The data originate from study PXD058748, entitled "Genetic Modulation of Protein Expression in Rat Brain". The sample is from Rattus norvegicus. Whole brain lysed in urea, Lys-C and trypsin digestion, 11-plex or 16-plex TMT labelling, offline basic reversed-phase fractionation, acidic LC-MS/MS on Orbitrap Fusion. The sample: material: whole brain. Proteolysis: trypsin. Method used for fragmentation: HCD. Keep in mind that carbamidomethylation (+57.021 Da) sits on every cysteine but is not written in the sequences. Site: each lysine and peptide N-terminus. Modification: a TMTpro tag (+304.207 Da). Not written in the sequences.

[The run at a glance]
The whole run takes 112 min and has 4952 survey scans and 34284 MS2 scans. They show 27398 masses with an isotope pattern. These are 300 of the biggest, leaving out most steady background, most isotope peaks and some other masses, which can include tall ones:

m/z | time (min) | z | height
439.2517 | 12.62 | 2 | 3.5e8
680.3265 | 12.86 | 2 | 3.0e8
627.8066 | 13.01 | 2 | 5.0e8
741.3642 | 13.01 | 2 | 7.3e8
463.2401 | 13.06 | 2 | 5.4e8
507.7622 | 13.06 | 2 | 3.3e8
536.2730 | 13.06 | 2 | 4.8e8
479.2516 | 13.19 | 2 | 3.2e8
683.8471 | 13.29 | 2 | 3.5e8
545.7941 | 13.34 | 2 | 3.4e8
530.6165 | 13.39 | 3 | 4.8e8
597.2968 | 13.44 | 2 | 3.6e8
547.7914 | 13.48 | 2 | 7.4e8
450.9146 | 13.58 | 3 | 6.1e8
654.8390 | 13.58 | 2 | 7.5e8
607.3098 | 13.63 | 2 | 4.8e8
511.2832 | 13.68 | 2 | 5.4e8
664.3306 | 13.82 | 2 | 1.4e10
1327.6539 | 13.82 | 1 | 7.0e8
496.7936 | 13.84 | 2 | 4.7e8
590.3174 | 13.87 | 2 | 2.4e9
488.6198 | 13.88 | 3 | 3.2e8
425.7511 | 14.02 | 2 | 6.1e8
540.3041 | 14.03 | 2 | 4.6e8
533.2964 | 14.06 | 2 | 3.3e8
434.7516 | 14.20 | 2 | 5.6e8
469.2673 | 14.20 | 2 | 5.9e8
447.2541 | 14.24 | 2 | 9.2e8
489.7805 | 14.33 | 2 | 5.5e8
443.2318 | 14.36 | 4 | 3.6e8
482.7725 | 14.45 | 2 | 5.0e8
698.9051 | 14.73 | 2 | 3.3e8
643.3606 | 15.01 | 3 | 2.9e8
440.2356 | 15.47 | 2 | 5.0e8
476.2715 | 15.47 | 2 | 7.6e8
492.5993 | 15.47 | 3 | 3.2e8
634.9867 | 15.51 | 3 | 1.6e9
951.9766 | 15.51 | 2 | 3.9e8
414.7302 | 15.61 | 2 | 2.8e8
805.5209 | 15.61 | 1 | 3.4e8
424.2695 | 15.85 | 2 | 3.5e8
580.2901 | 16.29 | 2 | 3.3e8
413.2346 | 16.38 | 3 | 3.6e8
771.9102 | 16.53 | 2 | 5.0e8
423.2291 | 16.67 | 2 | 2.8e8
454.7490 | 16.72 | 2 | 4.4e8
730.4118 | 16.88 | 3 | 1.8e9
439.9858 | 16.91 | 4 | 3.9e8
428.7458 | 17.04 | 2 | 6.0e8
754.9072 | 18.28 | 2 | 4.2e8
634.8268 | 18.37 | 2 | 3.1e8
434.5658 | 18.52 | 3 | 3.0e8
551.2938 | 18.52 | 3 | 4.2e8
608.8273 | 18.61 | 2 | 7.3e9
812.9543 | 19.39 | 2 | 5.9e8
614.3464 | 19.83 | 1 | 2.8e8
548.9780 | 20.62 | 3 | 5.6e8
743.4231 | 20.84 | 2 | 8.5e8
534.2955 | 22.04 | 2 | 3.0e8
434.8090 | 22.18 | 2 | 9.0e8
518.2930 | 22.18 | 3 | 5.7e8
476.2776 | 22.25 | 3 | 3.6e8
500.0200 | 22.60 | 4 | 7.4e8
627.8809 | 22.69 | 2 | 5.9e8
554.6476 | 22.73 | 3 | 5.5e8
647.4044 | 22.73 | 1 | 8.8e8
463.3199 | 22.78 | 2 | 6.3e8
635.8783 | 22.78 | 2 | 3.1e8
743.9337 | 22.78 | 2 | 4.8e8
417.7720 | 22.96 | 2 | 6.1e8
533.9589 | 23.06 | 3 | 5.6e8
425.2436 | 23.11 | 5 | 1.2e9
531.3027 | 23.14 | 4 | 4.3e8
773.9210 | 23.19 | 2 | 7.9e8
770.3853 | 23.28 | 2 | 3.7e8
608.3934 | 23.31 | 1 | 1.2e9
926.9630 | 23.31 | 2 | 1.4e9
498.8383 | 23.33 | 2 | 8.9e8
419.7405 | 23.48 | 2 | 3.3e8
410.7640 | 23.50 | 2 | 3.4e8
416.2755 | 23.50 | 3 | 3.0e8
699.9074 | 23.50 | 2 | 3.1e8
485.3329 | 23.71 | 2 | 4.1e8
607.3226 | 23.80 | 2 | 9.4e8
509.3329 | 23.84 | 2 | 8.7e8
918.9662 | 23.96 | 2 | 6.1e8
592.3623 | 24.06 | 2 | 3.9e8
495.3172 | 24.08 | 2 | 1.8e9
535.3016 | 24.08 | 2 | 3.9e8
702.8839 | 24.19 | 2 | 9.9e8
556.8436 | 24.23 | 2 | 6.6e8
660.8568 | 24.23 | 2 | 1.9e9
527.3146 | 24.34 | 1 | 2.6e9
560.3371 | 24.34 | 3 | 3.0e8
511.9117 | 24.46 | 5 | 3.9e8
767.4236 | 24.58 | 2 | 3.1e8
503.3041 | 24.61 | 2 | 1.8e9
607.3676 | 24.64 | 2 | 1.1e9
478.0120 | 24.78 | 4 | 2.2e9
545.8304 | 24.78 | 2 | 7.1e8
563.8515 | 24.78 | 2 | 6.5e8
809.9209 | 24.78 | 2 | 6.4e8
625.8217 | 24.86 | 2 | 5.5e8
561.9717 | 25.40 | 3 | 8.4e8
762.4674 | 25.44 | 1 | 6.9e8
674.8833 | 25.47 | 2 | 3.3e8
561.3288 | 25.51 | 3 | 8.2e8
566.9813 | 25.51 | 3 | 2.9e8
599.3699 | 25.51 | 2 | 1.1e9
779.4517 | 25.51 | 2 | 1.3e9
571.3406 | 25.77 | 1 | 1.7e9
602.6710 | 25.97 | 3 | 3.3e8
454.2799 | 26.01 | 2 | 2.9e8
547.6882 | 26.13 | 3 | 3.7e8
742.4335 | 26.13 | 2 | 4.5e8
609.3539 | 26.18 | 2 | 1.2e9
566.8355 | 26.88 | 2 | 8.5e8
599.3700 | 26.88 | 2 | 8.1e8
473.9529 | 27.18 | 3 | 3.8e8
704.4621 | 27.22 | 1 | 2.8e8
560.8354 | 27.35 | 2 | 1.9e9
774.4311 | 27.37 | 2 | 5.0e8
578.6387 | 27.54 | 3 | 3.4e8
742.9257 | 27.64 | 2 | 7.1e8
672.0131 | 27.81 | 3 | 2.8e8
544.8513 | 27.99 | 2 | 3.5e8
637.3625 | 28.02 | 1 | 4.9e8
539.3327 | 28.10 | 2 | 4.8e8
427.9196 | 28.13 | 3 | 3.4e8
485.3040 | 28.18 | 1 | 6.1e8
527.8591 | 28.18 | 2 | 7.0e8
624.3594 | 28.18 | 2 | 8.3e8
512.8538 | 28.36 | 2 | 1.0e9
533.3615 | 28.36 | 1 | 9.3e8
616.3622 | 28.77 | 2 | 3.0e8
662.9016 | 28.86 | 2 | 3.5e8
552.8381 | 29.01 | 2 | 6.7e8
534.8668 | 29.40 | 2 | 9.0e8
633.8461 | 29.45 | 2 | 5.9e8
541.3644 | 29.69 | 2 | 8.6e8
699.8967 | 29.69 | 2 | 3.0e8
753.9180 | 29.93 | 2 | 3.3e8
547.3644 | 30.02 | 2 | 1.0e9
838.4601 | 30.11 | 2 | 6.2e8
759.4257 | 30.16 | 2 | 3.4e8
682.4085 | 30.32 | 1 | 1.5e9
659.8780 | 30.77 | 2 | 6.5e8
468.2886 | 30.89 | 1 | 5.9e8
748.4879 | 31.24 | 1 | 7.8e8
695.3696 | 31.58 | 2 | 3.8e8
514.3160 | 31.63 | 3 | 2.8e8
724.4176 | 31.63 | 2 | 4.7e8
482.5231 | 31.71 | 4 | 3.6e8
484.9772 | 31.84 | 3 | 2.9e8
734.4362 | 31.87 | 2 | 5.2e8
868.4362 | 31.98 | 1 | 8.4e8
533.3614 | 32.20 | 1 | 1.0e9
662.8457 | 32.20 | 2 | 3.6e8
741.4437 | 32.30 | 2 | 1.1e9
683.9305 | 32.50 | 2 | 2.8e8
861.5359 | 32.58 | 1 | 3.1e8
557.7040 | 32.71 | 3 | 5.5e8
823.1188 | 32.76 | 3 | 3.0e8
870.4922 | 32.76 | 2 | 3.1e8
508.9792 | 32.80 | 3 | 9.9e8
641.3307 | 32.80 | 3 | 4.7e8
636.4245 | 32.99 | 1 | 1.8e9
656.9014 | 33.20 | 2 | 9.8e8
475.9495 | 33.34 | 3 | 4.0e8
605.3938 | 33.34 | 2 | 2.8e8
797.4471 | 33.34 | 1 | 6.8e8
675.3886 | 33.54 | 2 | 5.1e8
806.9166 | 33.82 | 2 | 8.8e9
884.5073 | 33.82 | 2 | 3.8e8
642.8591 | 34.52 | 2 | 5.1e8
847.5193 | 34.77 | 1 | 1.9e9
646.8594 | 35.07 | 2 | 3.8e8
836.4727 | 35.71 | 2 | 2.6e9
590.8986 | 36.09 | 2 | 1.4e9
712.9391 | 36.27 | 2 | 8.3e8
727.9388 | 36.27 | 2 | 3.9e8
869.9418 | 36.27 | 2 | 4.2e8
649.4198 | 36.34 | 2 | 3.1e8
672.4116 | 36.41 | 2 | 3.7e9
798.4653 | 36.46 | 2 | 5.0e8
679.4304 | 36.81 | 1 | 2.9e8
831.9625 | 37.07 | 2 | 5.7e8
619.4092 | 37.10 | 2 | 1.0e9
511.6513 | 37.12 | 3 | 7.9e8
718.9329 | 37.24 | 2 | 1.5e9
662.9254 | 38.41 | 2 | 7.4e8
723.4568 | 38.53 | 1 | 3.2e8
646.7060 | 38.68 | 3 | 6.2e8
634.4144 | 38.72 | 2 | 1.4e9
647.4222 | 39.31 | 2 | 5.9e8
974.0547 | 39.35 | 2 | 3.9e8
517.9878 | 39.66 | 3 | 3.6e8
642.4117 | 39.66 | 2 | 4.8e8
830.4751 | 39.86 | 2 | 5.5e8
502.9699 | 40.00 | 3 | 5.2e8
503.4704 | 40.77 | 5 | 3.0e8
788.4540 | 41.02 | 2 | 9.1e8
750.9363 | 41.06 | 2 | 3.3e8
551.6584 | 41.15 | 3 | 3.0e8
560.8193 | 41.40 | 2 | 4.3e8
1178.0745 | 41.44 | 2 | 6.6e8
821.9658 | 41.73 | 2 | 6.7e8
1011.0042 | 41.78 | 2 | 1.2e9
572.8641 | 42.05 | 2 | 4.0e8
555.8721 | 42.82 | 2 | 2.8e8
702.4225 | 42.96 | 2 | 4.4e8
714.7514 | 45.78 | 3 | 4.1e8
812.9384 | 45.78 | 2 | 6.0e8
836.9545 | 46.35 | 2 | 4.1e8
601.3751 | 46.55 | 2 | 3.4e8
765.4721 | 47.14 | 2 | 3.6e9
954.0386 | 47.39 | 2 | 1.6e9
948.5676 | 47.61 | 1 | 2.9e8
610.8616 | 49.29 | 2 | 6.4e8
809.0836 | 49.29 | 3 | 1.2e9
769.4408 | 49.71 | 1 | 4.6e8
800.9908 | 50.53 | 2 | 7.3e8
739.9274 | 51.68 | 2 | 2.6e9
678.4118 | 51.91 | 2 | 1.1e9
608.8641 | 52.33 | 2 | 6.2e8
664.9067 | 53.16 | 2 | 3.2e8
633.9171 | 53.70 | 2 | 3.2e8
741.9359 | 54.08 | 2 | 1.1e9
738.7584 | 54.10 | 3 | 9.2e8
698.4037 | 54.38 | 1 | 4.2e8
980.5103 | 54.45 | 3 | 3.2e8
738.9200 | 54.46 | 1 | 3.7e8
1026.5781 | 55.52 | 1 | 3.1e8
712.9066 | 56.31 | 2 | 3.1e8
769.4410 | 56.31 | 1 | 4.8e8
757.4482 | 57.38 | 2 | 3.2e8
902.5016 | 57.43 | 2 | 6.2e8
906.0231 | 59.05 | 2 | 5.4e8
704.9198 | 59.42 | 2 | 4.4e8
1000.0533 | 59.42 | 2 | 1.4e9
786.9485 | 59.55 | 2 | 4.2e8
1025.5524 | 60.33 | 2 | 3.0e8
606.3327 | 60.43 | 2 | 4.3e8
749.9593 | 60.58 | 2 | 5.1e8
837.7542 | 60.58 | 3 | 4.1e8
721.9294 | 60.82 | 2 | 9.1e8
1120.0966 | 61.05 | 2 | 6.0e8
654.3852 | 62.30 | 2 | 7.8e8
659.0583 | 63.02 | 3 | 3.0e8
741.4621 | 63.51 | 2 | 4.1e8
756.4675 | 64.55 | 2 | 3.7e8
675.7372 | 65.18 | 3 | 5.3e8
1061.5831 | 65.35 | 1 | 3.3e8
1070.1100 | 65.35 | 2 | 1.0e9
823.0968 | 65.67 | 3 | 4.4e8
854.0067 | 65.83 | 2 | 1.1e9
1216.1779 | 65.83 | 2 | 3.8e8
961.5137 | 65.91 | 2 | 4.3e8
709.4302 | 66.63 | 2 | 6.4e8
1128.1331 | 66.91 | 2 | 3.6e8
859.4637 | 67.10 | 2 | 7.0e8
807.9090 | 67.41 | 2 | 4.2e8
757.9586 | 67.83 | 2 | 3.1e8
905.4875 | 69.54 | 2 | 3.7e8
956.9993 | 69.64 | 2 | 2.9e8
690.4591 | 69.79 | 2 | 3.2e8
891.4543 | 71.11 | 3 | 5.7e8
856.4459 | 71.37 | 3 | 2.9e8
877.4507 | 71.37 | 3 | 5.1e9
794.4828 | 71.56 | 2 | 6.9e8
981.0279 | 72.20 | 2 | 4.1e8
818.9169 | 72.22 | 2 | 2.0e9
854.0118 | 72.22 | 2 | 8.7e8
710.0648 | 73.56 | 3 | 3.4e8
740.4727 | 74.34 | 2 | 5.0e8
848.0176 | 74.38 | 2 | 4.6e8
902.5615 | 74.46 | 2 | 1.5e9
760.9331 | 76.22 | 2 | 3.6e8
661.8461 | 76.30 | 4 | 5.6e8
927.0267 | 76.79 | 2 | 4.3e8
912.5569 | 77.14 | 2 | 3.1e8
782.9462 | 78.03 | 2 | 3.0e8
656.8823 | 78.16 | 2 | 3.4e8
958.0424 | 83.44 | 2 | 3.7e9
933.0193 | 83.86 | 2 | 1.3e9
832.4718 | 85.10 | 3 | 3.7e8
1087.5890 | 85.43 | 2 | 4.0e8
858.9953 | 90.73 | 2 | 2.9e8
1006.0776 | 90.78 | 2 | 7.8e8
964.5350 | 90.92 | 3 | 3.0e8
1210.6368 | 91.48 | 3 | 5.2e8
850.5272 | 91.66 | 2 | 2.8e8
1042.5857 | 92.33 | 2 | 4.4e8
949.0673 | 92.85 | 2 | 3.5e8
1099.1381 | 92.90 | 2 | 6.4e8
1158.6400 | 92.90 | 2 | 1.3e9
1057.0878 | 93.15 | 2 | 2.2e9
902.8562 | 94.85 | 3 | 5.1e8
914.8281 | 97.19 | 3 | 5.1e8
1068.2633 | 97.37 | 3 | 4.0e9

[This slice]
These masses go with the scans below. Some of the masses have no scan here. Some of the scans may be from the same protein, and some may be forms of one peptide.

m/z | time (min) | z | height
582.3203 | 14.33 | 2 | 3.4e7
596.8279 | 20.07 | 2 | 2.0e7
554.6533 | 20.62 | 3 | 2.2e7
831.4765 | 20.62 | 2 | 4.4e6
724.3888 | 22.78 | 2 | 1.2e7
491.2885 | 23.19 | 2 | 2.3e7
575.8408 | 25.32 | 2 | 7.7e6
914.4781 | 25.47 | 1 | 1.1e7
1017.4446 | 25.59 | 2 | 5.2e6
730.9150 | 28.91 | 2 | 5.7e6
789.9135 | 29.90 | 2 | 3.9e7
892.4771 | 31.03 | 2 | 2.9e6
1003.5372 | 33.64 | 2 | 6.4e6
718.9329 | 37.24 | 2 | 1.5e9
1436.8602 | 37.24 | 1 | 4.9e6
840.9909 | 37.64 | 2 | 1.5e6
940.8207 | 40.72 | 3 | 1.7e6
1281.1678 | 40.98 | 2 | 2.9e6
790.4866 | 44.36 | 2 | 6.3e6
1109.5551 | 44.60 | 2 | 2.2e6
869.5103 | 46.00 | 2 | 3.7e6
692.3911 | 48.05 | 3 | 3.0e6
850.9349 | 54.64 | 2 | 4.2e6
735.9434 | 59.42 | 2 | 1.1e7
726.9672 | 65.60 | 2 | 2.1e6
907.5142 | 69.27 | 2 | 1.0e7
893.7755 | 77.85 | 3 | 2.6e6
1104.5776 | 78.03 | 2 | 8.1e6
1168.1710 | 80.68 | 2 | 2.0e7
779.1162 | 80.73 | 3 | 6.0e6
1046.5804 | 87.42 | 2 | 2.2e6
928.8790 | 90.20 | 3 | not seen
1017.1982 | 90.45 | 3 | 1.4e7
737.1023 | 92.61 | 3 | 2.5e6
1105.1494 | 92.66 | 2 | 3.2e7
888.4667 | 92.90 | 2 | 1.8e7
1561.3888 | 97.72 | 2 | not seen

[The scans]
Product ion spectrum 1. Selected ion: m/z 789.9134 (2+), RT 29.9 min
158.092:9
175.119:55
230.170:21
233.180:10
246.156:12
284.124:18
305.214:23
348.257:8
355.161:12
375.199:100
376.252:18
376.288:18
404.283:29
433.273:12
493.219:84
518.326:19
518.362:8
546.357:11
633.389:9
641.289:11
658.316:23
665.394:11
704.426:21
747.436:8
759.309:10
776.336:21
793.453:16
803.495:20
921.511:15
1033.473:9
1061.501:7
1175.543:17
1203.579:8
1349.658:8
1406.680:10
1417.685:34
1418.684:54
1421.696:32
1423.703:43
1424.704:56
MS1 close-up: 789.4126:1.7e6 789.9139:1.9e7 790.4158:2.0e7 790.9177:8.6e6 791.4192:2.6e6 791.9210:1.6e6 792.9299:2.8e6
Best candidate: AGLSAVPADACSR
ID confidence: confident, 99%
Protein: N-acylneuraminate cytidylyltransferase (Cmas, F7F0E0)
Fragment matches:
y1-17	158.092
y1	175.119
int(PAD)	284.124
whole tag	305.214
a1	348.257
int(PADA)	355.161
b1	376.252
b2	433.273
y4	493.219
a3	518.362
b3	546.357
b4	633.389
b5	704.426
y7-17	759.309
y7	776.336
b6	803.495
y10	1033.473
y12	1203.579

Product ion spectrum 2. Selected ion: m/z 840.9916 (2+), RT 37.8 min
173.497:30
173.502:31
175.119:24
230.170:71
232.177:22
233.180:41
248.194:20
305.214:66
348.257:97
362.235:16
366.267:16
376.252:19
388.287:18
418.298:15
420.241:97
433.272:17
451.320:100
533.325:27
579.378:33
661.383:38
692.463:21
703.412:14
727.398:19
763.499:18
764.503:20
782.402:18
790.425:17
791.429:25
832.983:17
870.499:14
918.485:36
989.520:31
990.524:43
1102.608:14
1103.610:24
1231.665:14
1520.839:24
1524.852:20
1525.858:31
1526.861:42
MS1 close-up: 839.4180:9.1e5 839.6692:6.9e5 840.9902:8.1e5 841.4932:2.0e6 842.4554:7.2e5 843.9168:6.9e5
Best candidate: DIQEQALQK
ID confidence: confident, 99%
Protein: Histone acetyltransferase KAT6A (Kat6a, Q5TKR9)
Fragment matches:
whole tag	305.214
b1	420.241
y1	451.320
b2	533.325
y2	579.378
b3	661.383
y3	692.463
y4	763.499
b4	790.425
b5	918.485
b6	989.520
b7	1102.608

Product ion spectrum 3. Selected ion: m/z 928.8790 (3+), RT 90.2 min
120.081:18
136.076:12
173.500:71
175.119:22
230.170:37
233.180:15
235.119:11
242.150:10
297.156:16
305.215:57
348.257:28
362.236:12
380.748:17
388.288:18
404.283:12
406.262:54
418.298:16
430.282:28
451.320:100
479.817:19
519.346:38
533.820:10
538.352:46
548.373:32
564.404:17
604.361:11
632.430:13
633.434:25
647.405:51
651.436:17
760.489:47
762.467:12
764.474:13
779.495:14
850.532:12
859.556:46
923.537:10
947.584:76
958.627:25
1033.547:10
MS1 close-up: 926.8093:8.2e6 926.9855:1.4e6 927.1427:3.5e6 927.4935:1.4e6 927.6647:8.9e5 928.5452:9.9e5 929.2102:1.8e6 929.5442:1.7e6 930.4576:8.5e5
Best candidate: TLQLVVLDADTINHPAQLSK
ID confidence: confident, 99%
Protein: Voltage-dependent L-type calcium channel subunit beta-2 (Cacnb2, Q8VGC3)
Fragment matches:
int(HP)	235.119
int(LQ)	242.150
int(PAQ)	297.156
whole tag	305.215
b1	406.262
y1	451.320
b2	519.346
y7-18^2	533.820
y2	538.352
b3	647.405
y3	651.436
b4	760.489
y4-17	762.467
y4	779.495
y5	850.532
b5	859.556
y6	947.584
b6	958.627

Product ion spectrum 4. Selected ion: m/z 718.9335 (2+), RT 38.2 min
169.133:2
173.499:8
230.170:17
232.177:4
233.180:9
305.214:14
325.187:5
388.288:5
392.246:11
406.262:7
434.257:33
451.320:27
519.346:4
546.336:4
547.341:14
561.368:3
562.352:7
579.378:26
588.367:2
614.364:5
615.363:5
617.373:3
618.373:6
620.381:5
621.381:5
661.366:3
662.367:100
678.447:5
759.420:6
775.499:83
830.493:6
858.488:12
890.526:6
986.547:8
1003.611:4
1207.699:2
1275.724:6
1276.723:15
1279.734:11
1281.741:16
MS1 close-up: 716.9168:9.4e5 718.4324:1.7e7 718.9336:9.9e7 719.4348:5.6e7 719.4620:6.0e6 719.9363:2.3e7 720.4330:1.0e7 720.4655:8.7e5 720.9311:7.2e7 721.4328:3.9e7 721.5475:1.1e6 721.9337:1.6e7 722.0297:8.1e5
Best candidate: ELDPVQK
ID confidence: confident, 99%
Protein: ATP synthase peripheral stalk subunit F6, mitochondrial (Atp5pf, P21571)
Fragment matches:
whole tag	305.214
int(PVQ)	325.187
a1	406.262
b1	434.257
y1	451.320
a2	519.346
b2	547.341
y2-18	561.368
y2-17	562.352
y2	579.378
b3	662.367
y3	678.447
b4	759.420
y4	775.499
a5	830.493
b5	858.488
y5	890.526
b6	986.547
y6	1003.611

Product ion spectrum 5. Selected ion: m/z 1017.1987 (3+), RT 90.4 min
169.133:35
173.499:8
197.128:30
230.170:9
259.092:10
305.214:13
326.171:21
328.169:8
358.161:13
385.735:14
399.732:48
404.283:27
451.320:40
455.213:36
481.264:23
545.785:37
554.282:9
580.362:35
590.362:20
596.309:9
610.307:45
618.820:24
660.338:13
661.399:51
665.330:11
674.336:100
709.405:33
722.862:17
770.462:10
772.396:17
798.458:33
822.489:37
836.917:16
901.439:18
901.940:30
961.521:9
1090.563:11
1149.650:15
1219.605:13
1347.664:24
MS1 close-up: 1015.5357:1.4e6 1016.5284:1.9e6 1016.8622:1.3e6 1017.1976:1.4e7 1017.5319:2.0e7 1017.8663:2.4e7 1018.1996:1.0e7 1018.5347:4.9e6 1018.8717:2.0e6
Best candidate: VWAHYEEQPVEEVMPVLEEK
ID confidence: confident, 99%
Protein: Staphylococcal nuclease domain-containing protein 1 (Snd1, Q66X93)
Fragment matches:
int(PV-28)	169.133
int(PV)	197.128
int(EE)	259.092
whole tag	305.214
int(PVE)	326.171
int(VMP)	328.169
int(VEE)	358.161
b4^2	399.732
b1	404.283
y1	451.320
int(PVEE)	455.213
b5^2	481.264
b6^2	545.785
int(PVEEV)	554.282
y2	580.362
b2	590.362
b7^2	610.307
b3	661.399
b8-18^2	665.330
b8^2	674.336
y3	709.405
b9^2	722.862
a4	770.462
b10^2	772.396
b4	798.458
y4	822.489
b11^2	836.917
b12^2	901.439
b12^2 M+1	901.940
b5	961.521
b6	1090.563
y7	1149.650
b7	1219.605
b8	1347.664

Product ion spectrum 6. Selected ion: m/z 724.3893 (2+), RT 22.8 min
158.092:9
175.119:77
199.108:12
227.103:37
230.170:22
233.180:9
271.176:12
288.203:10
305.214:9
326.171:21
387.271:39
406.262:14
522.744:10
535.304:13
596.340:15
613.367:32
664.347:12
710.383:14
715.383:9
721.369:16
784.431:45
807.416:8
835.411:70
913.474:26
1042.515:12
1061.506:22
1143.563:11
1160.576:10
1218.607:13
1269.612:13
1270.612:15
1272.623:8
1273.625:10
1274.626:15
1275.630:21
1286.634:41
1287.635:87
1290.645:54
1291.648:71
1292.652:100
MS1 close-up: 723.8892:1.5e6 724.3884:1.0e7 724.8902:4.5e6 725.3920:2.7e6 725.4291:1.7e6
Best candidate: TEEGNPEVLR
ID confidence: confident, 99%
Protein: Son of sevenless homolog 1 (Drosophila) (Sos1, A6H9Q3)
Fragment matches:
y1-17	158.092
y1	175.119
int(PE-28)	199.108
int(PE)	227.103
y2-17	271.176
y2	288.203
whole tag	305.214
int(PEV)	326.171
y3	387.271
b1	406.262
b2	535.304
y5-17	596.340
y5	613.367
b3	664.347
y6-17	710.383
precursor-18^2	715.383
b4	721.369
y7	784.431
a5	807.416
b5	835.411
y8	913.474
y9	1042.515
b7	1061.506
b8	1160.576

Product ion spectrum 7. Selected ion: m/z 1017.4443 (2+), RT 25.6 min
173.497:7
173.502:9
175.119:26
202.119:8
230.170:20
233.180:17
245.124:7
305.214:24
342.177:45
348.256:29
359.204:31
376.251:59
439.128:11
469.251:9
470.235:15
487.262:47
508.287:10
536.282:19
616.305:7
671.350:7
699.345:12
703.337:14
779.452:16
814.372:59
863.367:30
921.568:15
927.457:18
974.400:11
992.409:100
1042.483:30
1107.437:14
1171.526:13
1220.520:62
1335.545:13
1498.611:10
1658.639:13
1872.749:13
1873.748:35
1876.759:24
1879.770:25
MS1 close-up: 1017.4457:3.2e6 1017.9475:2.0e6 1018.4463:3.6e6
Best candidate: ACYDIDECSEQPSR
ID confidence: confident, 99%
Protein: Nidogen 1 (Nid1, F1LM84)
Fragment matches:
y1	175.119
y2-17	245.124
whole tag	305.214
y3-17	342.177
a1	348.256
y3	359.204
b1	376.251
int(CYD)	439.128
y4-18	469.251
y4-17	470.235
y4	487.262
a2	508.287
b2	536.282
y5	616.305
a3	671.350
b3	699.345
y6	703.337
b4	814.372
y7	863.367
b5	927.457
y8-18	974.400
y8	992.409
b6	1042.483
y9	1107.437
b7	1171.526
y10	1220.520
y11	1335.545
y12	1498.611
y13	1658.639

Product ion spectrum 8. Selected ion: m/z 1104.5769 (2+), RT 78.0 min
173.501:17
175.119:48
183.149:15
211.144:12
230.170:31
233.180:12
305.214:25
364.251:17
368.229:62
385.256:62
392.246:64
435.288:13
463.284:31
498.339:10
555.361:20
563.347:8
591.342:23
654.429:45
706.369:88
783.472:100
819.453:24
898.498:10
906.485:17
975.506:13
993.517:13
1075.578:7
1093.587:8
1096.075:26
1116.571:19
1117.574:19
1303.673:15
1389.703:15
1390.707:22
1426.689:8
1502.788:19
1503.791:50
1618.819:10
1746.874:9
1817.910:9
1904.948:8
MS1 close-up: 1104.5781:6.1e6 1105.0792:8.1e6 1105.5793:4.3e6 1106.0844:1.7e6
Best candidate: SAQDLSSVSMDEVGIPLR
ID confidence: confident, 99%
Protein: Sorbin and SH3 domain containing 1 (Sorbs1, A0ABK0LDC1)
Fragment matches:
y1	175.119
int(IP-28)	183.149
int(IP)	211.144
whole tag	305.214
a1	364.251
y3-17	368.229
y3	385.256
b1	392.246
a2	435.288
b2	463.284
y4	498.339
y5	555.361
a3	563.347
b3	591.342
y6	654.429
b4	706.369
y7	783.472
b5	819.453
y8	898.498
b6	906.485
b7-18	975.506
b7	993.517
precursor-17^2	1096.075
y10	1116.571
y10 M+1	1117.574
y13	1389.703
y13 M+1	1390.707
y14	1502.788

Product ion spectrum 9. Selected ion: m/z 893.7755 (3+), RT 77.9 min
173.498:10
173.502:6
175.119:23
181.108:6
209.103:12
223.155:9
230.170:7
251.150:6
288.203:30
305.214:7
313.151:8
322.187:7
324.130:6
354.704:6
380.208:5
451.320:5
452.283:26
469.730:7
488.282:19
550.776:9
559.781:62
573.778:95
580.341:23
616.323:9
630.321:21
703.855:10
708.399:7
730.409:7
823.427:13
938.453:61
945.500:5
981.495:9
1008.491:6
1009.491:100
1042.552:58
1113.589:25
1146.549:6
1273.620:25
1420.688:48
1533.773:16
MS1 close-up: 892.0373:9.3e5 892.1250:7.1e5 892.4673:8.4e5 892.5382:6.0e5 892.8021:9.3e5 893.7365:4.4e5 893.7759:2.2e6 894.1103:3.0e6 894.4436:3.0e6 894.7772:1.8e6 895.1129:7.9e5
Best candidate: FQQDDAHIFCAPSQLEAEIR
ID confidence: confident, 99%
Protein: Threonine--tRNA ligase, mitochondrial (Tars2, Q68FW7)
Fragment matches:
y1	175.119
int(AH-28)	181.108
int(AH)	209.103
int(HI-28)	223.155
int(HI)	251.150
y2	288.203
whole tag	305.214
int(PSQ)	313.151
int(AHI)	322.187
int(DAH)	324.130
b1	452.283
y4	488.282
b7^2	573.778
b2	580.341
b8^2	630.321
b9^2	703.855
b3	708.399
y6	730.409
b4	823.427
b5	938.453
y8	945.500
a6	981.495
b6	1009.491
y9	1042.552
y10	1113.589
b7	1146.549
y11	1273.620
y12	1420.688
y13	1533.773

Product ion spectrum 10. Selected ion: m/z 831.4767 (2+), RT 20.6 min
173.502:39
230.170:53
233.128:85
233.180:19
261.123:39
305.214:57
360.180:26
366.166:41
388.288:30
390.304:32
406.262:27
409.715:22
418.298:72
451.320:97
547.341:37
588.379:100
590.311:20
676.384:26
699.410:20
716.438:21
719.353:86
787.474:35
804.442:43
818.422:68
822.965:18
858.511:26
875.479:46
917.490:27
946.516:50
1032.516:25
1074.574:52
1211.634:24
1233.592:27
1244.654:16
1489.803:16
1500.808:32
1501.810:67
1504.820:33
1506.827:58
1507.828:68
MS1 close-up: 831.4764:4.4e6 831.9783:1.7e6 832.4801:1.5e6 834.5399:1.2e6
Best candidate: LEEQAAQHK
ID confidence: confident, 99%
Protein: Plectin (Plec, P30427)
Fragment matches:
whole tag	305.214
a1	390.304
b1	418.298
y1	451.320
b2	547.341
y2	588.379
b3	676.384
y3-17	699.410
y3	716.438
y4	787.474
b4	804.442
precursor-17^2	822.965
y5	858.511
b5	875.479
b6	946.516
b7	1074.574
b8	1211.634
y8	1244.654

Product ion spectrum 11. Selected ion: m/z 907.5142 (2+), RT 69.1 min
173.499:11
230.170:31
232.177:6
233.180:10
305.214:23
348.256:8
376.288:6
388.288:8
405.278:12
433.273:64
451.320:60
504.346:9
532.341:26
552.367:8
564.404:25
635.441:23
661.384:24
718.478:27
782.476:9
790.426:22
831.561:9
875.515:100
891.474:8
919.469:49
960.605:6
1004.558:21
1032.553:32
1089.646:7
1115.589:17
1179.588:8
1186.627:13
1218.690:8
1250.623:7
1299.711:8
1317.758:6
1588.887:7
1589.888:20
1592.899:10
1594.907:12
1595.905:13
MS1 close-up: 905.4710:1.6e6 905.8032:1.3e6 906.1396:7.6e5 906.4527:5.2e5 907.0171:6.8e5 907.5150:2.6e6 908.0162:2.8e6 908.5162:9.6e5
Best candidate: QVEEEIM[Oxidation]ALK
ID confidence: confident, 99%
Protein: Plectin (Plec, P30427)
Fragment matches:
whole tag	305.214
a1	405.278
b1	433.273
y1	451.320
a2	504.346
b2	532.341
y2	564.404
y3	635.441
b3	661.384
y4-64	718.478
y4	782.476
b4	790.426
y5-64	831.561
precursor-64^2	875.515
a5	891.474
b5	919.469
y6-64	960.605
a6	1004.558
b6	1032.553
y7-64	1089.646
b7-64	1115.589
b7	1179.588
b8-64	1186.627
y8-64	1218.690
b8	1250.623
b9-64	1299.711
y9-64	1317.758

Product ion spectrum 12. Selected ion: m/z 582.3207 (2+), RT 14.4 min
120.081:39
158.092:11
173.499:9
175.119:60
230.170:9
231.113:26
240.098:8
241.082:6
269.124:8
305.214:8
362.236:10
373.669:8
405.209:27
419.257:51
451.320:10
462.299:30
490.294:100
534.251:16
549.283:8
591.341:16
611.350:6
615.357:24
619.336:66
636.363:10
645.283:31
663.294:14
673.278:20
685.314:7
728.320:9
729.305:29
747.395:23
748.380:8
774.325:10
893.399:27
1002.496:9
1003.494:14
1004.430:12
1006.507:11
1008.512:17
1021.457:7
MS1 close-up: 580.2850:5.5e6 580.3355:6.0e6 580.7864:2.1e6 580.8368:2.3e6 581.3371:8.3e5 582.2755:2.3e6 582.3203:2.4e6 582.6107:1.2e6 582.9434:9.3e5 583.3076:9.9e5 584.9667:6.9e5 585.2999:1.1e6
Best candidate: EDAQLQR
ID confidence: likely, 65%
Lower-ranked matches: NAEQIER (unlikely, 10%)
Protein: Large ribosomal subunit protein mL62 (Mrpl58, A0A8I6GEF9), if the peptide is right
Fragment matches (first sequence):
y1-17	158.092
y1	175.119
whole tag	305.214
b2	549.283
y5	615.357
b4	748.380

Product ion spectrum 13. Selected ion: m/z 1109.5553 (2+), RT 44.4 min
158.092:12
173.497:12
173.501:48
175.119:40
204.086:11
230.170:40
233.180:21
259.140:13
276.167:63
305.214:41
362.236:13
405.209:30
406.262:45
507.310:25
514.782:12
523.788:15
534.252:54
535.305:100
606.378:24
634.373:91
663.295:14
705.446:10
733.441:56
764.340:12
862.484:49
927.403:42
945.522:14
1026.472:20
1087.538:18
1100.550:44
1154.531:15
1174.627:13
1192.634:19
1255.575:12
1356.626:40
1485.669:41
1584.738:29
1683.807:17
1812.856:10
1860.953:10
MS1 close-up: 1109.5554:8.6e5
Best candidate: TEVVETTQVYTEEETR
ID confidence: confident, 99%
Protein: Plectin (Plec, P30427)
Fragment matches:
y1-17	158.092
y1	175.119
y2-17	259.140
y2	276.167
whole tag	305.214
y3	405.209
b1	406.262
a2	507.310
y4	534.252
b2	535.305
a3	606.378
b3	634.373
y5	663.295
a4	705.446
b4	733.441
y6	764.340
b5	862.484
y7	927.403
b6-18	945.522
y8	1026.472
precursor-18^2	1100.550
y9	1154.531
b8-18	1174.627
b8	1192.634
y10	1255.575
y11	1356.626
y12	1485.669
y13	1584.738
y14	1683.807
y15	1812.856

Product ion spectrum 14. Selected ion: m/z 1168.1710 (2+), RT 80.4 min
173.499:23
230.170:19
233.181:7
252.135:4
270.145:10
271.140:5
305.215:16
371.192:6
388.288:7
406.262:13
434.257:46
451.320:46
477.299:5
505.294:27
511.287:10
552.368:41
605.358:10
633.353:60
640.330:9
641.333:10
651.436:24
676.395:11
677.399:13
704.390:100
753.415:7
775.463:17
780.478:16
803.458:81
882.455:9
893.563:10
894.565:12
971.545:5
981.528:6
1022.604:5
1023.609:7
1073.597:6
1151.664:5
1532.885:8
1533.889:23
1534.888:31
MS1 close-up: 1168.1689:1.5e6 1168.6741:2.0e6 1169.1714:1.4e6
Best candidate: EAQAVPATLQELEVTK
ID confidence: confident, 99%
Protein: Plectin (Plec, P30427)
Fragment matches:
int(PAT-18)	252.135
int(PAT)	270.145
int(AQA)	271.140
whole tag	305.215
int(LQE)	371.192
a1	406.262
b1	434.257
y1	451.320
a2	477.299
b2	505.294
int(PATLQ)	511.287
y2	552.368
a3	605.358
b3	633.353
int(PATLQE)	640.330
y3	651.436
a4	676.395
b4	704.390
a5	775.463
y4	780.478
b5	803.458
y5	893.563
y5 M+1	894.565
b7	971.545
y6	1022.604
y11	1532.885

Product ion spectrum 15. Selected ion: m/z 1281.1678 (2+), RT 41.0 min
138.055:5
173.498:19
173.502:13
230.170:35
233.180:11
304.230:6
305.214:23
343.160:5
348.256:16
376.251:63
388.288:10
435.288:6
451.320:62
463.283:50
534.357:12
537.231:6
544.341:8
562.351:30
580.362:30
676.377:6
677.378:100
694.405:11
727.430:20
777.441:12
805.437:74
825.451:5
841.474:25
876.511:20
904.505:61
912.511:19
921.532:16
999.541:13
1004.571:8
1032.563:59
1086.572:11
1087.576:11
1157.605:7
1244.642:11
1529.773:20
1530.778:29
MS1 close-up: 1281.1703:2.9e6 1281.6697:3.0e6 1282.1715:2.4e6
Best candidate: ASVDQVQPSTSASSANFEK
ID confidence: confident, 99%
Protein: Zinc finger protein 830 (Znf830, Q3MHS2)
Fragment matches:
whole tag	305.214
int(VDQ)	343.160
a1	348.256
b1	376.251
a2	435.288
y1	451.320
b2	463.283
a3	534.357
b3-18	544.341
b3	562.351
y2	580.362
b4	677.378
y3	727.430
a5	777.441
b5	805.437
y4	841.474
a6	876.511
b6	904.505
y5	912.511
y6	999.541
a7	1004.571
b7	1032.563
y7	1086.572
y7 M+1	1087.576
y8	1157.605
y9	1244.642
y12	1529.773
y12 M+1	1530.778

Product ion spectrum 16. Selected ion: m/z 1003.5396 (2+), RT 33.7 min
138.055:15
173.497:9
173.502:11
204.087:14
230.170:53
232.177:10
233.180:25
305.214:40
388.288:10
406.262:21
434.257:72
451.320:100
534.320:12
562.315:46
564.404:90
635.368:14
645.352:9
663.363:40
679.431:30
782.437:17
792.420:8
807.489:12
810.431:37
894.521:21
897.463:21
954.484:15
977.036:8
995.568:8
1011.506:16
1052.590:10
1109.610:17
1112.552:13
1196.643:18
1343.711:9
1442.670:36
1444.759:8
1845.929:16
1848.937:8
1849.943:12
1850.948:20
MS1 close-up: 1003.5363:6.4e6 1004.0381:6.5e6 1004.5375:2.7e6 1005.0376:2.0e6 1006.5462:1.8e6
Best candidate: EQTFSGGTSQDIK
ID confidence: confident, 99%
Protein: Thyroid hormone receptor-associated protein 3 (Thrap3, Q5M7V8)
Fragment matches:
whole tag	305.214
a1	406.262
b1	434.257
y1	451.320
a2	534.320
b2	562.315
y2	564.404
a3	635.368
b3-18	645.352
b3	663.363
y3	679.431
a4	782.437
b4-18	792.420
y4	807.489
b4	810.431
y5	894.521
b5	897.463
b6	954.484
y6	995.568
b7	1011.506
y7	1052.590
y8	1109.610
b8	1112.552
y9	1196.643
y10	1343.711
b11	1442.670
y11	1444.759

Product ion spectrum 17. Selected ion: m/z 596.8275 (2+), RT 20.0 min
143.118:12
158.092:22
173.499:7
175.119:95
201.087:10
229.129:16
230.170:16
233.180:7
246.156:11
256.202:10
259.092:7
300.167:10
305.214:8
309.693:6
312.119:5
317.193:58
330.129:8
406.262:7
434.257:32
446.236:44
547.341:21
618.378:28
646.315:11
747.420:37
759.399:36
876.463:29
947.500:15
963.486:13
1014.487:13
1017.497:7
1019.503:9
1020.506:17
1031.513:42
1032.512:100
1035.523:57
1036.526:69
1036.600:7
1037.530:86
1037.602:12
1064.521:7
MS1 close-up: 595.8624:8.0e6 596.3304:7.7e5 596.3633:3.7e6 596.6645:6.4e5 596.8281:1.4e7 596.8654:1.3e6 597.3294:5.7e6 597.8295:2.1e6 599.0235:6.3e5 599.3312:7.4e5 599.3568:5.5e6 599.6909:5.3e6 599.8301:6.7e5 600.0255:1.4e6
Best candidate: ELAEEAAR
ID confidence: confident, 99%
Protein: Plectin (Plec, P30427)
Fragment matches:
y1-17	158.092
y1	175.119
int(AE)	201.087
y2-17	229.129
y2	246.156
int(EE)	259.092
y3-17	300.167
whole tag	305.214
int(AEE-18)	312.119
y3	317.193
int(AEE)	330.129
a1	406.262
b1	434.257
y4	446.236
b2	547.341
b3	618.378
y6	646.315
b4	747.420
y7	759.399
b5	876.463
b6	947.500

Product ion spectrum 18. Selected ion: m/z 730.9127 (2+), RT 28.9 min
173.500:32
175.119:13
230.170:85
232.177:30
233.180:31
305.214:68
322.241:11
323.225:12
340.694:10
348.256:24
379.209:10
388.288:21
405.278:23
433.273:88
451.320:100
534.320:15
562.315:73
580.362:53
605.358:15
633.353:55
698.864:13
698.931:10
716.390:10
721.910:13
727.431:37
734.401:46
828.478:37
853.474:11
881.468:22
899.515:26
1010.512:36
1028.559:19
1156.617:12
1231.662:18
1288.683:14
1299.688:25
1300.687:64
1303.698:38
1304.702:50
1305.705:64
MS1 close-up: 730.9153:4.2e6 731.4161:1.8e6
Best candidate: QEATFEK
ID confidence: confident, 99%
Protein: Tapasin-related protein (Tapbpl, A6ILT2)
Fragment matches:
whole tag	305.214
a1	405.278
b1	433.273
y1	451.320
a2	534.320
b2	562.315
y2	580.362
a3	605.358
b3	633.353
b4-18	716.390
precursor-18^2	721.910
y3	727.431
b4	734.401
y4	828.478
a5	853.474
b5	881.468
y5	899.515
b6	1010.512
y6	1028.559

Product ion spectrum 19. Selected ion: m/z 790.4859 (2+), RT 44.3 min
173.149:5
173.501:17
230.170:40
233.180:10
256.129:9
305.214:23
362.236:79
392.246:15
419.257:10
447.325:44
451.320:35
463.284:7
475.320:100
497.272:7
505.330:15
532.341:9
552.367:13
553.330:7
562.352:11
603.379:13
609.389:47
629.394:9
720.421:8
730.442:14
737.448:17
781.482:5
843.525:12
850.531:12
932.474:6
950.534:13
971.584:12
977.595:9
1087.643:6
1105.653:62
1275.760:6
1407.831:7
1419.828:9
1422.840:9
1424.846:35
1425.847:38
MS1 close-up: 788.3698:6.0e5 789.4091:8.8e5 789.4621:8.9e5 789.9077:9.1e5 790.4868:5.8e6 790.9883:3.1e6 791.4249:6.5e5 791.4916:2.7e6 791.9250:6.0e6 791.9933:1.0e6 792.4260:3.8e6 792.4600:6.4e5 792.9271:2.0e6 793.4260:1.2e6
Best candidate: GLPGTLQGTK
ID confidence: confident, 99%
Protein: FAD-dependent oxidoreductase domain-containing protein 1 (Foxred1, A6JYJ8)
Fragment matches:
int(PGT)	256.129
whole tag	305.214
b1	362.236
a2	447.325
y1	451.320
b2	475.320
int(PGTLQ)	497.272
y2	552.367
y8^2	553.330
y3	609.389
b4	629.394
y4-17	720.421
b5	730.442
y4	737.448
precursor-18^2	781.482
b6	843.525
y5	850.531
b7	971.584
y8-18	1087.643
y8	1105.653

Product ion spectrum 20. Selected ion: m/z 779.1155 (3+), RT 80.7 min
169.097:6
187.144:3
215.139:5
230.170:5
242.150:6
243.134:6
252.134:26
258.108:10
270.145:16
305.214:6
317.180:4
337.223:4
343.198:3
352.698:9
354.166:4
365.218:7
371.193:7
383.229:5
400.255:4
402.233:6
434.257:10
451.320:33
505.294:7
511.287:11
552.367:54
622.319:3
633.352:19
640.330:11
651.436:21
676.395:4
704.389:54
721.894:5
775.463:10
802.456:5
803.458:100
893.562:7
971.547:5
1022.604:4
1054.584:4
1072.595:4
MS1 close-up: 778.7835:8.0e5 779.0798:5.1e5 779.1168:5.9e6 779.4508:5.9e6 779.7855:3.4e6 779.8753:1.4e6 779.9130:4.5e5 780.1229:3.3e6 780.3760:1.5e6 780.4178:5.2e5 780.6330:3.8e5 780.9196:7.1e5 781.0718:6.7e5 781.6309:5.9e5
The same neutral mass as scan 14, in a different charge state and at about the same time. Recurring here: scan 14's b4, b5, b7, y1, y2, y3, y5 and y6.
Best candidate: EAQAVPATLQELEVTK
ID confidence: confident, 99%
Protein: Plectin (Plec, P30427)
Fragment matches:
int(PA)	169.097
int(TL-28)	187.144
int(TL)	215.139
int(LQ)	242.150
int(EL)	243.134
int(PAT-18)	252.134
int(QE)	258.108
int(PAT)	270.145
whole tag	305.214
int(TLQ)	343.198
int(LQE)	371.193
int(PATL)	383.229
b1	434.257
y1	451.320
b2	505.294
int(PATLQ)	511.287
y2	552.367
b3	633.352
int(PATLQE)	640.330
y3	651.436
a4	676.395
b4	704.389
a5	775.463
b5	803.458
y5	893.562
b7	971.547
y6	1022.604
b8-18	1054.584
b8	1072.595

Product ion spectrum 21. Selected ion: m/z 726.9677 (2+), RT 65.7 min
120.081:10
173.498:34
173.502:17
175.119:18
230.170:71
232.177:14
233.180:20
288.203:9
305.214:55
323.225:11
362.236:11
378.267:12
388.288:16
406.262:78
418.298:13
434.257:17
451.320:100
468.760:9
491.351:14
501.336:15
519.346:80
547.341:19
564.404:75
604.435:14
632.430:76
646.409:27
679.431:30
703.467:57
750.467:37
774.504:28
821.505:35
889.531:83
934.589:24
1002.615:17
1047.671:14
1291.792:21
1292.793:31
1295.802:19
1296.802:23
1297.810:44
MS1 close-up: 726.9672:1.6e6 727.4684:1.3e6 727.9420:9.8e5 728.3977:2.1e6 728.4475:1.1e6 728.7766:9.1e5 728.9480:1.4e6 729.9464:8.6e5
Best candidate: TLLAADLK
ID confidence: confident, 99%
Protein: Sodium-independent sulfate anion transporter (Slc26a11, F1M067)
Fragment matches:
whole tag	305.214
a1	378.267
b1	406.262
y1	451.320
a2	491.351
b2-18	501.336
b2	519.346
y2	564.404
a3	604.435
b3	632.430
y3	679.431
b4	703.467
y4	750.467
b5	774.504
y5	821.505
b6	889.531
y6	934.589
b7	1002.615
y7	1047.671

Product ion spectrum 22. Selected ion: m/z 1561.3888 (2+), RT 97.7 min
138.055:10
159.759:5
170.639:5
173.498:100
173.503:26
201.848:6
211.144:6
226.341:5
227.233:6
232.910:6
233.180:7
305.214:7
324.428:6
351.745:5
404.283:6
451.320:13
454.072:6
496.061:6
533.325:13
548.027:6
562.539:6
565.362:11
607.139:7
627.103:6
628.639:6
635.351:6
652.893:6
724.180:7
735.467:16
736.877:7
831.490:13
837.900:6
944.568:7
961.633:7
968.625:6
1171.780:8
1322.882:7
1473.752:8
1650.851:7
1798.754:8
Best candidate: VELNALM[Oxidation]TDETISNVPILILGNK
ID confidence: probable, 90%
Protein: small monomeric GTPase (Sar1a, A0A8I5ZTV6)
Fragment matches:
whole tag	305.214
b1	404.283
y1	451.320
b2	533.325
y2	565.362
y4	735.467
b5	831.490
b6	944.568
y6	961.633
y8	1171.780
b12	1650.851

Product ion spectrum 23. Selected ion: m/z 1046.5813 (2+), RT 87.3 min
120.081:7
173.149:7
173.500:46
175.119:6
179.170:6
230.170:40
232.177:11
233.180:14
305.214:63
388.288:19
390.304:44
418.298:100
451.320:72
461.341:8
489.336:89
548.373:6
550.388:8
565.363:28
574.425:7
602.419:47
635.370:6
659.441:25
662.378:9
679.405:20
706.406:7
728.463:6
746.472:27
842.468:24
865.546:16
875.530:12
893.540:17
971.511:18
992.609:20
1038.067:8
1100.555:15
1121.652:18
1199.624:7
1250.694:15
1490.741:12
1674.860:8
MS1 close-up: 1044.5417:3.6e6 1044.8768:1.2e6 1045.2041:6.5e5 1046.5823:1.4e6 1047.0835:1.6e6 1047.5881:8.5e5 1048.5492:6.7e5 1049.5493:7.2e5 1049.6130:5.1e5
Best candidate: LALGSFVEEYNNK
ID confidence: confident, 99%
Protein: DDB1- and CUL4-associated factor 7 (Dcaf7, A6HJZ8)
Fragment matches:
Imm-F	120.081
whole tag	305.214
a1	390.304
b1	418.298
y1	451.320
a2	461.341
b2	489.336
y2	565.363
a3	574.425
b3	602.419
b4	659.441
y3-17	662.378
y3	679.405
b5-18	728.463
b5	746.472
y4	842.468
a6	865.546
b6-18	875.530
b6	893.540
y5	971.511
b7	992.609
precursor-17^2	1038.067
y6	1100.555
b8	1121.652
y7	1199.624
b9	1250.694
y10	1490.741
y12	1674.860

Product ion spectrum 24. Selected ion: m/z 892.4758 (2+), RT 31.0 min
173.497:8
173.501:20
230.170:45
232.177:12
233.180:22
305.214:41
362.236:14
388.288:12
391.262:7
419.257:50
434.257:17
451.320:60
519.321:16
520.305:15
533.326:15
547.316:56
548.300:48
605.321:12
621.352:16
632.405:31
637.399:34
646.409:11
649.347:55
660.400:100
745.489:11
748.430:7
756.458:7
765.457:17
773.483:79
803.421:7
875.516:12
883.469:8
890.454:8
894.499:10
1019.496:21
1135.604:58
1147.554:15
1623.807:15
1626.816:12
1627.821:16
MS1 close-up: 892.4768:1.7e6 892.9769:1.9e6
Best candidate: GGETPGSEQWK
ID confidence: confident, 99%
Protein: C-Jun-amino-terminal kinase-interacting protein 4 (Spag9, A0A0G2K6E8)
Fragment matches:
whole tag	305.214
b1	362.236
a2	391.262
b2	419.257
y1	451.320
a3	520.305
b3	548.300
a4	621.352
y2	637.399
b4	649.347
y3-17	748.430
y3	765.457
b6	803.421
precursor-18^2	883.469
b7	890.454
y4	894.499
b8	1019.496
y7	1135.604
b9	1147.554

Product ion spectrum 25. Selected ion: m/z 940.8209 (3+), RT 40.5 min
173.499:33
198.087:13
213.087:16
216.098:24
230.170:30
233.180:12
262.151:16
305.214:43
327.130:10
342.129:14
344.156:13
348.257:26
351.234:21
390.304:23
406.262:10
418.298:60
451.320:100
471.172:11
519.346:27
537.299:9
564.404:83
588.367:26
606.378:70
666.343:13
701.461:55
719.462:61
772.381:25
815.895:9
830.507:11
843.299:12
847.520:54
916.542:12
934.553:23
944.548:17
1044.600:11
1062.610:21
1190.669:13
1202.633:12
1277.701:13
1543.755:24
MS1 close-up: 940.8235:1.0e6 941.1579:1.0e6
Best candidate: ITSLQSQQSPDEEENEHLK
ID confidence: confident, 99%
Protein: Cerebellar degeneration-related protein 2 (Cdr2, A0A8I6GL37)
Fragment matches:
int(QS-18)	198.087
int(PD)	213.087
int(QS)	216.098
whole tag	305.214
int(PDE)	342.129
int(QSQ)	344.156
y3^2	351.234
a1	390.304
b1	418.298
y1	451.320
int(PDEE)	471.172
b2	519.346
y6^2	537.299
y2	564.404
b3-18	588.367
b3	606.378
y8^2	666.343
y3	701.461
b4	719.462
y10^2	772.381
y11^2	815.895
y4	830.507
b5	847.520
b6-18	916.542
b6	934.553
y5	944.548
b7-18	1044.600
b7	1062.610
b8	1190.669
y7	1202.633
b9	1277.701
y10	1543.755

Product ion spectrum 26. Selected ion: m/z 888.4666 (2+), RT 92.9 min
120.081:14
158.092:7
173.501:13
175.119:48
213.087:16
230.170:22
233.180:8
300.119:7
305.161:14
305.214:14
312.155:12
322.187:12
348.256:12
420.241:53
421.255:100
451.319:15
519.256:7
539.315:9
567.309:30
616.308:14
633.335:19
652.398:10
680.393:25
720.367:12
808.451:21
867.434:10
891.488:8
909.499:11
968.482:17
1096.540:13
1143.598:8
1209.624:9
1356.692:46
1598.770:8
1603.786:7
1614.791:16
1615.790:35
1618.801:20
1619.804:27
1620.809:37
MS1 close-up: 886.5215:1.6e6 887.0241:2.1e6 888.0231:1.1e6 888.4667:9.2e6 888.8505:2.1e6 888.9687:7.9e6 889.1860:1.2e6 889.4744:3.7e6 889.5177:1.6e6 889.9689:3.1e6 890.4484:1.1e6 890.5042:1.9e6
Best candidate: DFLQTFSPDVFR
ID confidence: confident, 99%
Protein: cysteine--tRNA ligase (Cars2, A0A8I5ZXZ9)
Fragment matches:
Imm-F	120.081
y1-17	158.092
y1	175.119
int(PD)	213.087
int(SPD)	300.119
y2-17	305.161
whole tag	305.214
int(PDV)	312.155
y2	322.187
b1	420.241
y3	421.255
y4-17	519.256
a2	539.315
b2	567.309
y5-17	616.308
y5	633.335
a3	652.398
b3	680.393
y6	720.367
b4	808.451
y7	867.434
b5-18	891.488
b5	909.499
y8	968.482
y9	1096.540
b7	1143.598
y10	1209.624
y11	1356.692

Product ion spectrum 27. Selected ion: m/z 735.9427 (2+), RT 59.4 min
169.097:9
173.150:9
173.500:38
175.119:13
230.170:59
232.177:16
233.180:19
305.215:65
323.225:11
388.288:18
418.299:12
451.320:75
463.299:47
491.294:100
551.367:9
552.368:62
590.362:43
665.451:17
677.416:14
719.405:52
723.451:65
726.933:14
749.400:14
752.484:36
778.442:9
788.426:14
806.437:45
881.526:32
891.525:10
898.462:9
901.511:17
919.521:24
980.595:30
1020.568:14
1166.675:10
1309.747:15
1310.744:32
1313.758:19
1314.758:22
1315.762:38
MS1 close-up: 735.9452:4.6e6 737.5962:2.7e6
Best candidate: WVESITK
ID confidence: confident, 99%
Protein: Son of sevenless homolog 1 (Drosophila) (Sos1, A6H9Q3)
Fragment matches:
whole tag	305.215
y1	451.320
a1	463.299
b1	491.294
y2	552.368
b2	590.362
y3	665.451
b3	719.405
precursor-18^2	726.933
y4	752.484
a4	778.442
b4-18	788.426
b4	806.437
y5	881.526
a5	891.525
b5-18	901.511
b5	919.521
y6	980.595
b6	1020.568

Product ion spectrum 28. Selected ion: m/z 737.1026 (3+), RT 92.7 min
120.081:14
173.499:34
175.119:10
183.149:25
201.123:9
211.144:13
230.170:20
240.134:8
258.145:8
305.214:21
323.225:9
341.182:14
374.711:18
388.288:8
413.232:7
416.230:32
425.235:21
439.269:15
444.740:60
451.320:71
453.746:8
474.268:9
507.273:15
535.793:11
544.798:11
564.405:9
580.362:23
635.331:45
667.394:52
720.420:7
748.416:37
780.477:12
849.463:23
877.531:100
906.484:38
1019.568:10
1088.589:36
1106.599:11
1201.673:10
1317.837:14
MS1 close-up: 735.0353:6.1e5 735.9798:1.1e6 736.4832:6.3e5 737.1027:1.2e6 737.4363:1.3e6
Best candidate: SDQLTGLSLLPLSEK
ID confidence: confident, 99%
Protein: Plectin (Plec, P30427)
Fragment matches:
int(LP-28)	183.149
int(LS)	201.123
int(LP)	211.144
int(GLS-18)	240.134
int(GLS)	258.145
whole tag	305.214
y5^2	439.269
y1	451.320
b2	507.273
y2	580.362
b3	635.331
y3	667.394
a4	720.420
b4	748.416
y4	780.477
b5	849.463
y5	877.531
b6	906.484
b7	1019.568
b8-18	1088.589
b8	1106.599
b9-18	1201.673

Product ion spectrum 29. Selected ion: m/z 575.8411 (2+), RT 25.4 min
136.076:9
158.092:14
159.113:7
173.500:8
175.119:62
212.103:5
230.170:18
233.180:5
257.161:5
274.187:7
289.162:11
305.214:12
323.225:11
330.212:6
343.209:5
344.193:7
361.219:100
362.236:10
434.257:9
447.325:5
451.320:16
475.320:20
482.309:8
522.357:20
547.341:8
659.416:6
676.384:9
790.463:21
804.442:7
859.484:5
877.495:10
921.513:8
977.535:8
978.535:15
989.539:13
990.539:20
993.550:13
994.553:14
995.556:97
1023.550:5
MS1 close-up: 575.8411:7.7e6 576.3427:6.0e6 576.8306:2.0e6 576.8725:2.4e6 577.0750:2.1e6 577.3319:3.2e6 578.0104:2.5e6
Best candidate: GIVTDSVR
ID confidence: confident, 98%
Protein: Nidogen 1 (Nid1, F1LM84)
Fragment matches:
y1-17	158.092
y1	175.119
y2-17	257.161
y2	274.187
whole tag	305.214
y3-18	343.209
y3-17	344.193
y3	361.219
b1	362.236
a2	447.325
b2	475.320
b5	790.463
b6-18	859.484
b6	877.495

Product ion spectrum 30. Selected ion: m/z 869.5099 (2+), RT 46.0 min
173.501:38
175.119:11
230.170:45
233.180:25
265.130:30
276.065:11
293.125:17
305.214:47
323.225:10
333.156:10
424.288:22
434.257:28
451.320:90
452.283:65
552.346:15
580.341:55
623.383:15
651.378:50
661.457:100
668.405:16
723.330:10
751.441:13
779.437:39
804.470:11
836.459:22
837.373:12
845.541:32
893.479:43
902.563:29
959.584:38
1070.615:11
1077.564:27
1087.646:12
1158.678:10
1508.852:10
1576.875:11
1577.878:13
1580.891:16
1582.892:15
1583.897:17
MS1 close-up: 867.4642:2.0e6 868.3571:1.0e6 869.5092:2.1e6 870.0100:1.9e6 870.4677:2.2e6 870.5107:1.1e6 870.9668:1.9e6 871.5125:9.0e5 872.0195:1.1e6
Best candidate: FQAQGGPSPLK
ID confidence: confident, 99%
Protein: Adhesion G-protein coupled receptor G1 (Adgrg1, Q8K3V3)
Fragment matches:
whole tag	305.214
a1	424.288
y1	451.320
b1	452.283
a2	552.346
b2	580.341
a3	623.383
b3	651.378
y3	661.457
a4	751.441
b4	779.437
b5	836.459
y5	845.541
b6	893.479
y6	902.563
y7	959.584
y8-17	1070.615
b8	1077.564
y8	1087.646
y9	1158.678

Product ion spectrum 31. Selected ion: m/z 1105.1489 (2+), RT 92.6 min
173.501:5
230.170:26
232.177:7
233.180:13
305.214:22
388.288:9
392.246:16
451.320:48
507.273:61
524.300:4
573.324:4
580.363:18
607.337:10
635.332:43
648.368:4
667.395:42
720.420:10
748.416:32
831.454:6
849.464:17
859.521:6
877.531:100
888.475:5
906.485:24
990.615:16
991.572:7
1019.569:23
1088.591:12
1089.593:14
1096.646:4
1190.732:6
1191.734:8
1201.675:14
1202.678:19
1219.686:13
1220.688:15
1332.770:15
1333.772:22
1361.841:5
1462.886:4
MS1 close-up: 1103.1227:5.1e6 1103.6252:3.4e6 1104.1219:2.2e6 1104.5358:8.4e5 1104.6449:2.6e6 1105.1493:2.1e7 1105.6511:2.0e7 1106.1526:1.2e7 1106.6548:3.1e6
Same neutral mass as scan 28, in a different charge state and at about the same time. The peaks in common include scan 28's b4, b5, b6, b7, y1, y2, y3 and y5.
Best candidate: SDQLTGLSLLPLSEK
ID confidence: confident, 99%
Protein: Plectin (Plec, P30427)
Fragment matches:
whole tag	305.214
b1	392.246
y1	451.320
b2	507.273
y2	580.363
a3	607.337
b3	635.332
y3	667.395
a4	720.420
b4	748.416
b5-18	831.454
b5	849.464
y5-18	859.521
y5	877.531
b6-18	888.475
b6	906.485
y6	990.615
a7	991.572
b7	1019.569
b8-18	1088.591
b8-18 M+1	1089.593
precursor-17^2	1096.646
y8	1190.732
y8 M+1	1191.734
b9-18	1201.675
b9-18 M+1	1202.678
b9	1219.686
b9 M+1	1220.688
b10	1332.770
b10 M+1	1333.772

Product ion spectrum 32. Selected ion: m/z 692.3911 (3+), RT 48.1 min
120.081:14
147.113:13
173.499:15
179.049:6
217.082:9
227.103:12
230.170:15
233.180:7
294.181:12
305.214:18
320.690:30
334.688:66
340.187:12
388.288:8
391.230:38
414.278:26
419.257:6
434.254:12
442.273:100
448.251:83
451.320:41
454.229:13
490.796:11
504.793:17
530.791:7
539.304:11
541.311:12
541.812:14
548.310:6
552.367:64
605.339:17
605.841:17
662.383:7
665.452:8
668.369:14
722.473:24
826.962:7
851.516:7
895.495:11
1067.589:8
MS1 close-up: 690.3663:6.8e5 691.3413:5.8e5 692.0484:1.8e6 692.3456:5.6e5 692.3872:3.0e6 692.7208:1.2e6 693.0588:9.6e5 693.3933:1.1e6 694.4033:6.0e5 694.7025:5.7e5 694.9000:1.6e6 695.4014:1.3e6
Best candidate: HPELNISEEGITK
ID confidence: confident, 99%
Protein: Nucleolar transcription factor 1 (Ubtf, P25977)
Fragment matches:
int(SE)	217.082
int(PE)	227.103
whole tag	305.214
b3^2	334.688
int(PEL)	340.187
b4^2	391.230
a1	414.278
b1	442.273
b5^2	448.251
y1	451.320
int(PELN)	454.229
b6^2	504.793
b7-18^2	539.304
b7^2	548.310
y2	552.367
y3	665.452
b3	668.369
y4	722.473
y5	851.516
b5	895.495
y7	1067.589

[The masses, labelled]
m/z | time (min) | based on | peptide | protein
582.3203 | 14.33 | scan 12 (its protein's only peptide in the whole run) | EDAQLQR (uncertain) | Mrpl58, if the peptide is right (rests on one peptide)
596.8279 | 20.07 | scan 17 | ELAEEAAR | Plec
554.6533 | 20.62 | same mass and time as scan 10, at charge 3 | LEEQAAQHK | Plec
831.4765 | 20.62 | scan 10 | LEEQAAQHK | Plec
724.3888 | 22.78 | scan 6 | TEEGNPEVLR | Sos1
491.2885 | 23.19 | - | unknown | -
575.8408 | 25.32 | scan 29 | GIVTDSVR | Nid1
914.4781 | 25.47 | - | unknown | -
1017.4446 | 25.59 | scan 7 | ACYDIDECSEQPSR | Nid1
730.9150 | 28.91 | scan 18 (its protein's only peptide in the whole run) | QEATFEK | Tapbpl (rests on one peptide)
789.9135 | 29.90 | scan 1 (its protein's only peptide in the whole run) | AGLSAVPADACSR | Cmas (rests on one peptide)
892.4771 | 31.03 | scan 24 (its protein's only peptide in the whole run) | GGETPGSEQWK | Spag9 (rests on one peptide)
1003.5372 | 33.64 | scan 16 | EQTFSGGTSQDIK | Thrap3
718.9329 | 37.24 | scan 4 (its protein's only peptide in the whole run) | ELDPVQK | Atp5pf (rests on one peptide)
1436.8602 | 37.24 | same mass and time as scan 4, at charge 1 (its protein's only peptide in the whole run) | ELDPVQK | Atp5pf (rests on one peptide)
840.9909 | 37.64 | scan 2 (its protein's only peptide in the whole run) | DIQEQALQK | Kat6a (rests on one peptide)
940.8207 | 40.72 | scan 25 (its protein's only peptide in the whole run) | ITSLQSQQSPDEEENEHLK | Cdr2 (rests on one peptide)
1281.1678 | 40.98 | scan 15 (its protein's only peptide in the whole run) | ASVDQVQPSTSASSANFEK | Znf830 (rests on one peptide)
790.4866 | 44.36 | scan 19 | GLPGTLQGTK | Foxred1
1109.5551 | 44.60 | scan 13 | TEVVETTQVYTEEETR | Plec
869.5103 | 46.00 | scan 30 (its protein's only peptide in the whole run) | FQAQGGPSPLK | Adgrg1 (rests on one peptide)
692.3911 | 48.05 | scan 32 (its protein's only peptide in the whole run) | HPELNISEEGITK | Ubtf (rests on one peptide)
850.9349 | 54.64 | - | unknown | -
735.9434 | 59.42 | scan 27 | WVESITK | Sos1
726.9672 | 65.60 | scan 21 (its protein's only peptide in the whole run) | TLLAADLK | Slc26a11 (rests on one peptide)
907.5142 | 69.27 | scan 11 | QVEEEIM[Oxidation]ALK | Plec
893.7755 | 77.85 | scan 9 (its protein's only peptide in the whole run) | FQQDDAHIFCAPSQLEAEIR | Tars2 (rests on one peptide)
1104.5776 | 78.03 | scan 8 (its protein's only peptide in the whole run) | SAQDLSSVSMDEVGIPLR | Sorbs1 (rests on one peptide)
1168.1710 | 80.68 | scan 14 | EAQAVPATLQELEVTK | Plec
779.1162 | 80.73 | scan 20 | EAQAVPATLQELEVTK | Plec
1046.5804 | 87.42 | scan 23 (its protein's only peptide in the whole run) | LALGSFVEEYNNK | Dcaf7 (rests on one peptide)
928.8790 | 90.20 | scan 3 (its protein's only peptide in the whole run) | TLQLVVLDADTINHPAQLSK | Cacnb2 (rests on one peptide)
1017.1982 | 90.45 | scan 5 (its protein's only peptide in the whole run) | VWAHYEEQPVEEVMPVLEEK | Snd1 (rests on one peptide)
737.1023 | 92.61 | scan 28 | SDQLTGLSLLPLSEK | Plec
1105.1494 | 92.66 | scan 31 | SDQLTGLSLLPLSEK | Plec
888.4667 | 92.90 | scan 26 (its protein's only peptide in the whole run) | DFLQTFSPDVFR | Cars2 (rests on one peptide)
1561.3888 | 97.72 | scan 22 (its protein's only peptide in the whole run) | VELNALM[Oxidation]TDETISNVPILILGNK | Sar1a (rests on one peptide)

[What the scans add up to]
- Scans 6 and 27: 2 peptides of Son of sevenless homolog 1 (Drosophila) (Sos1, A6H9Q3). These scans cover residues 729-735 and 940-949 of its 1319 residues.
- Scans 7 and 29: 2 peptides of Nidogen 1 (Nid1, F1LM84). These scans cover residues 706-719 and 1067-1074 of its 1246 residues.
- Scans 10, 11, 13, 14, 17, 20, 28 and 31: 6 peptides of Plectin (Plec, P30427). These scans cover residues 1254-1269, 1938-1945, 2020-2028, 2062-2071, 3341-3355 and 3689-3704 of its 4687 residues.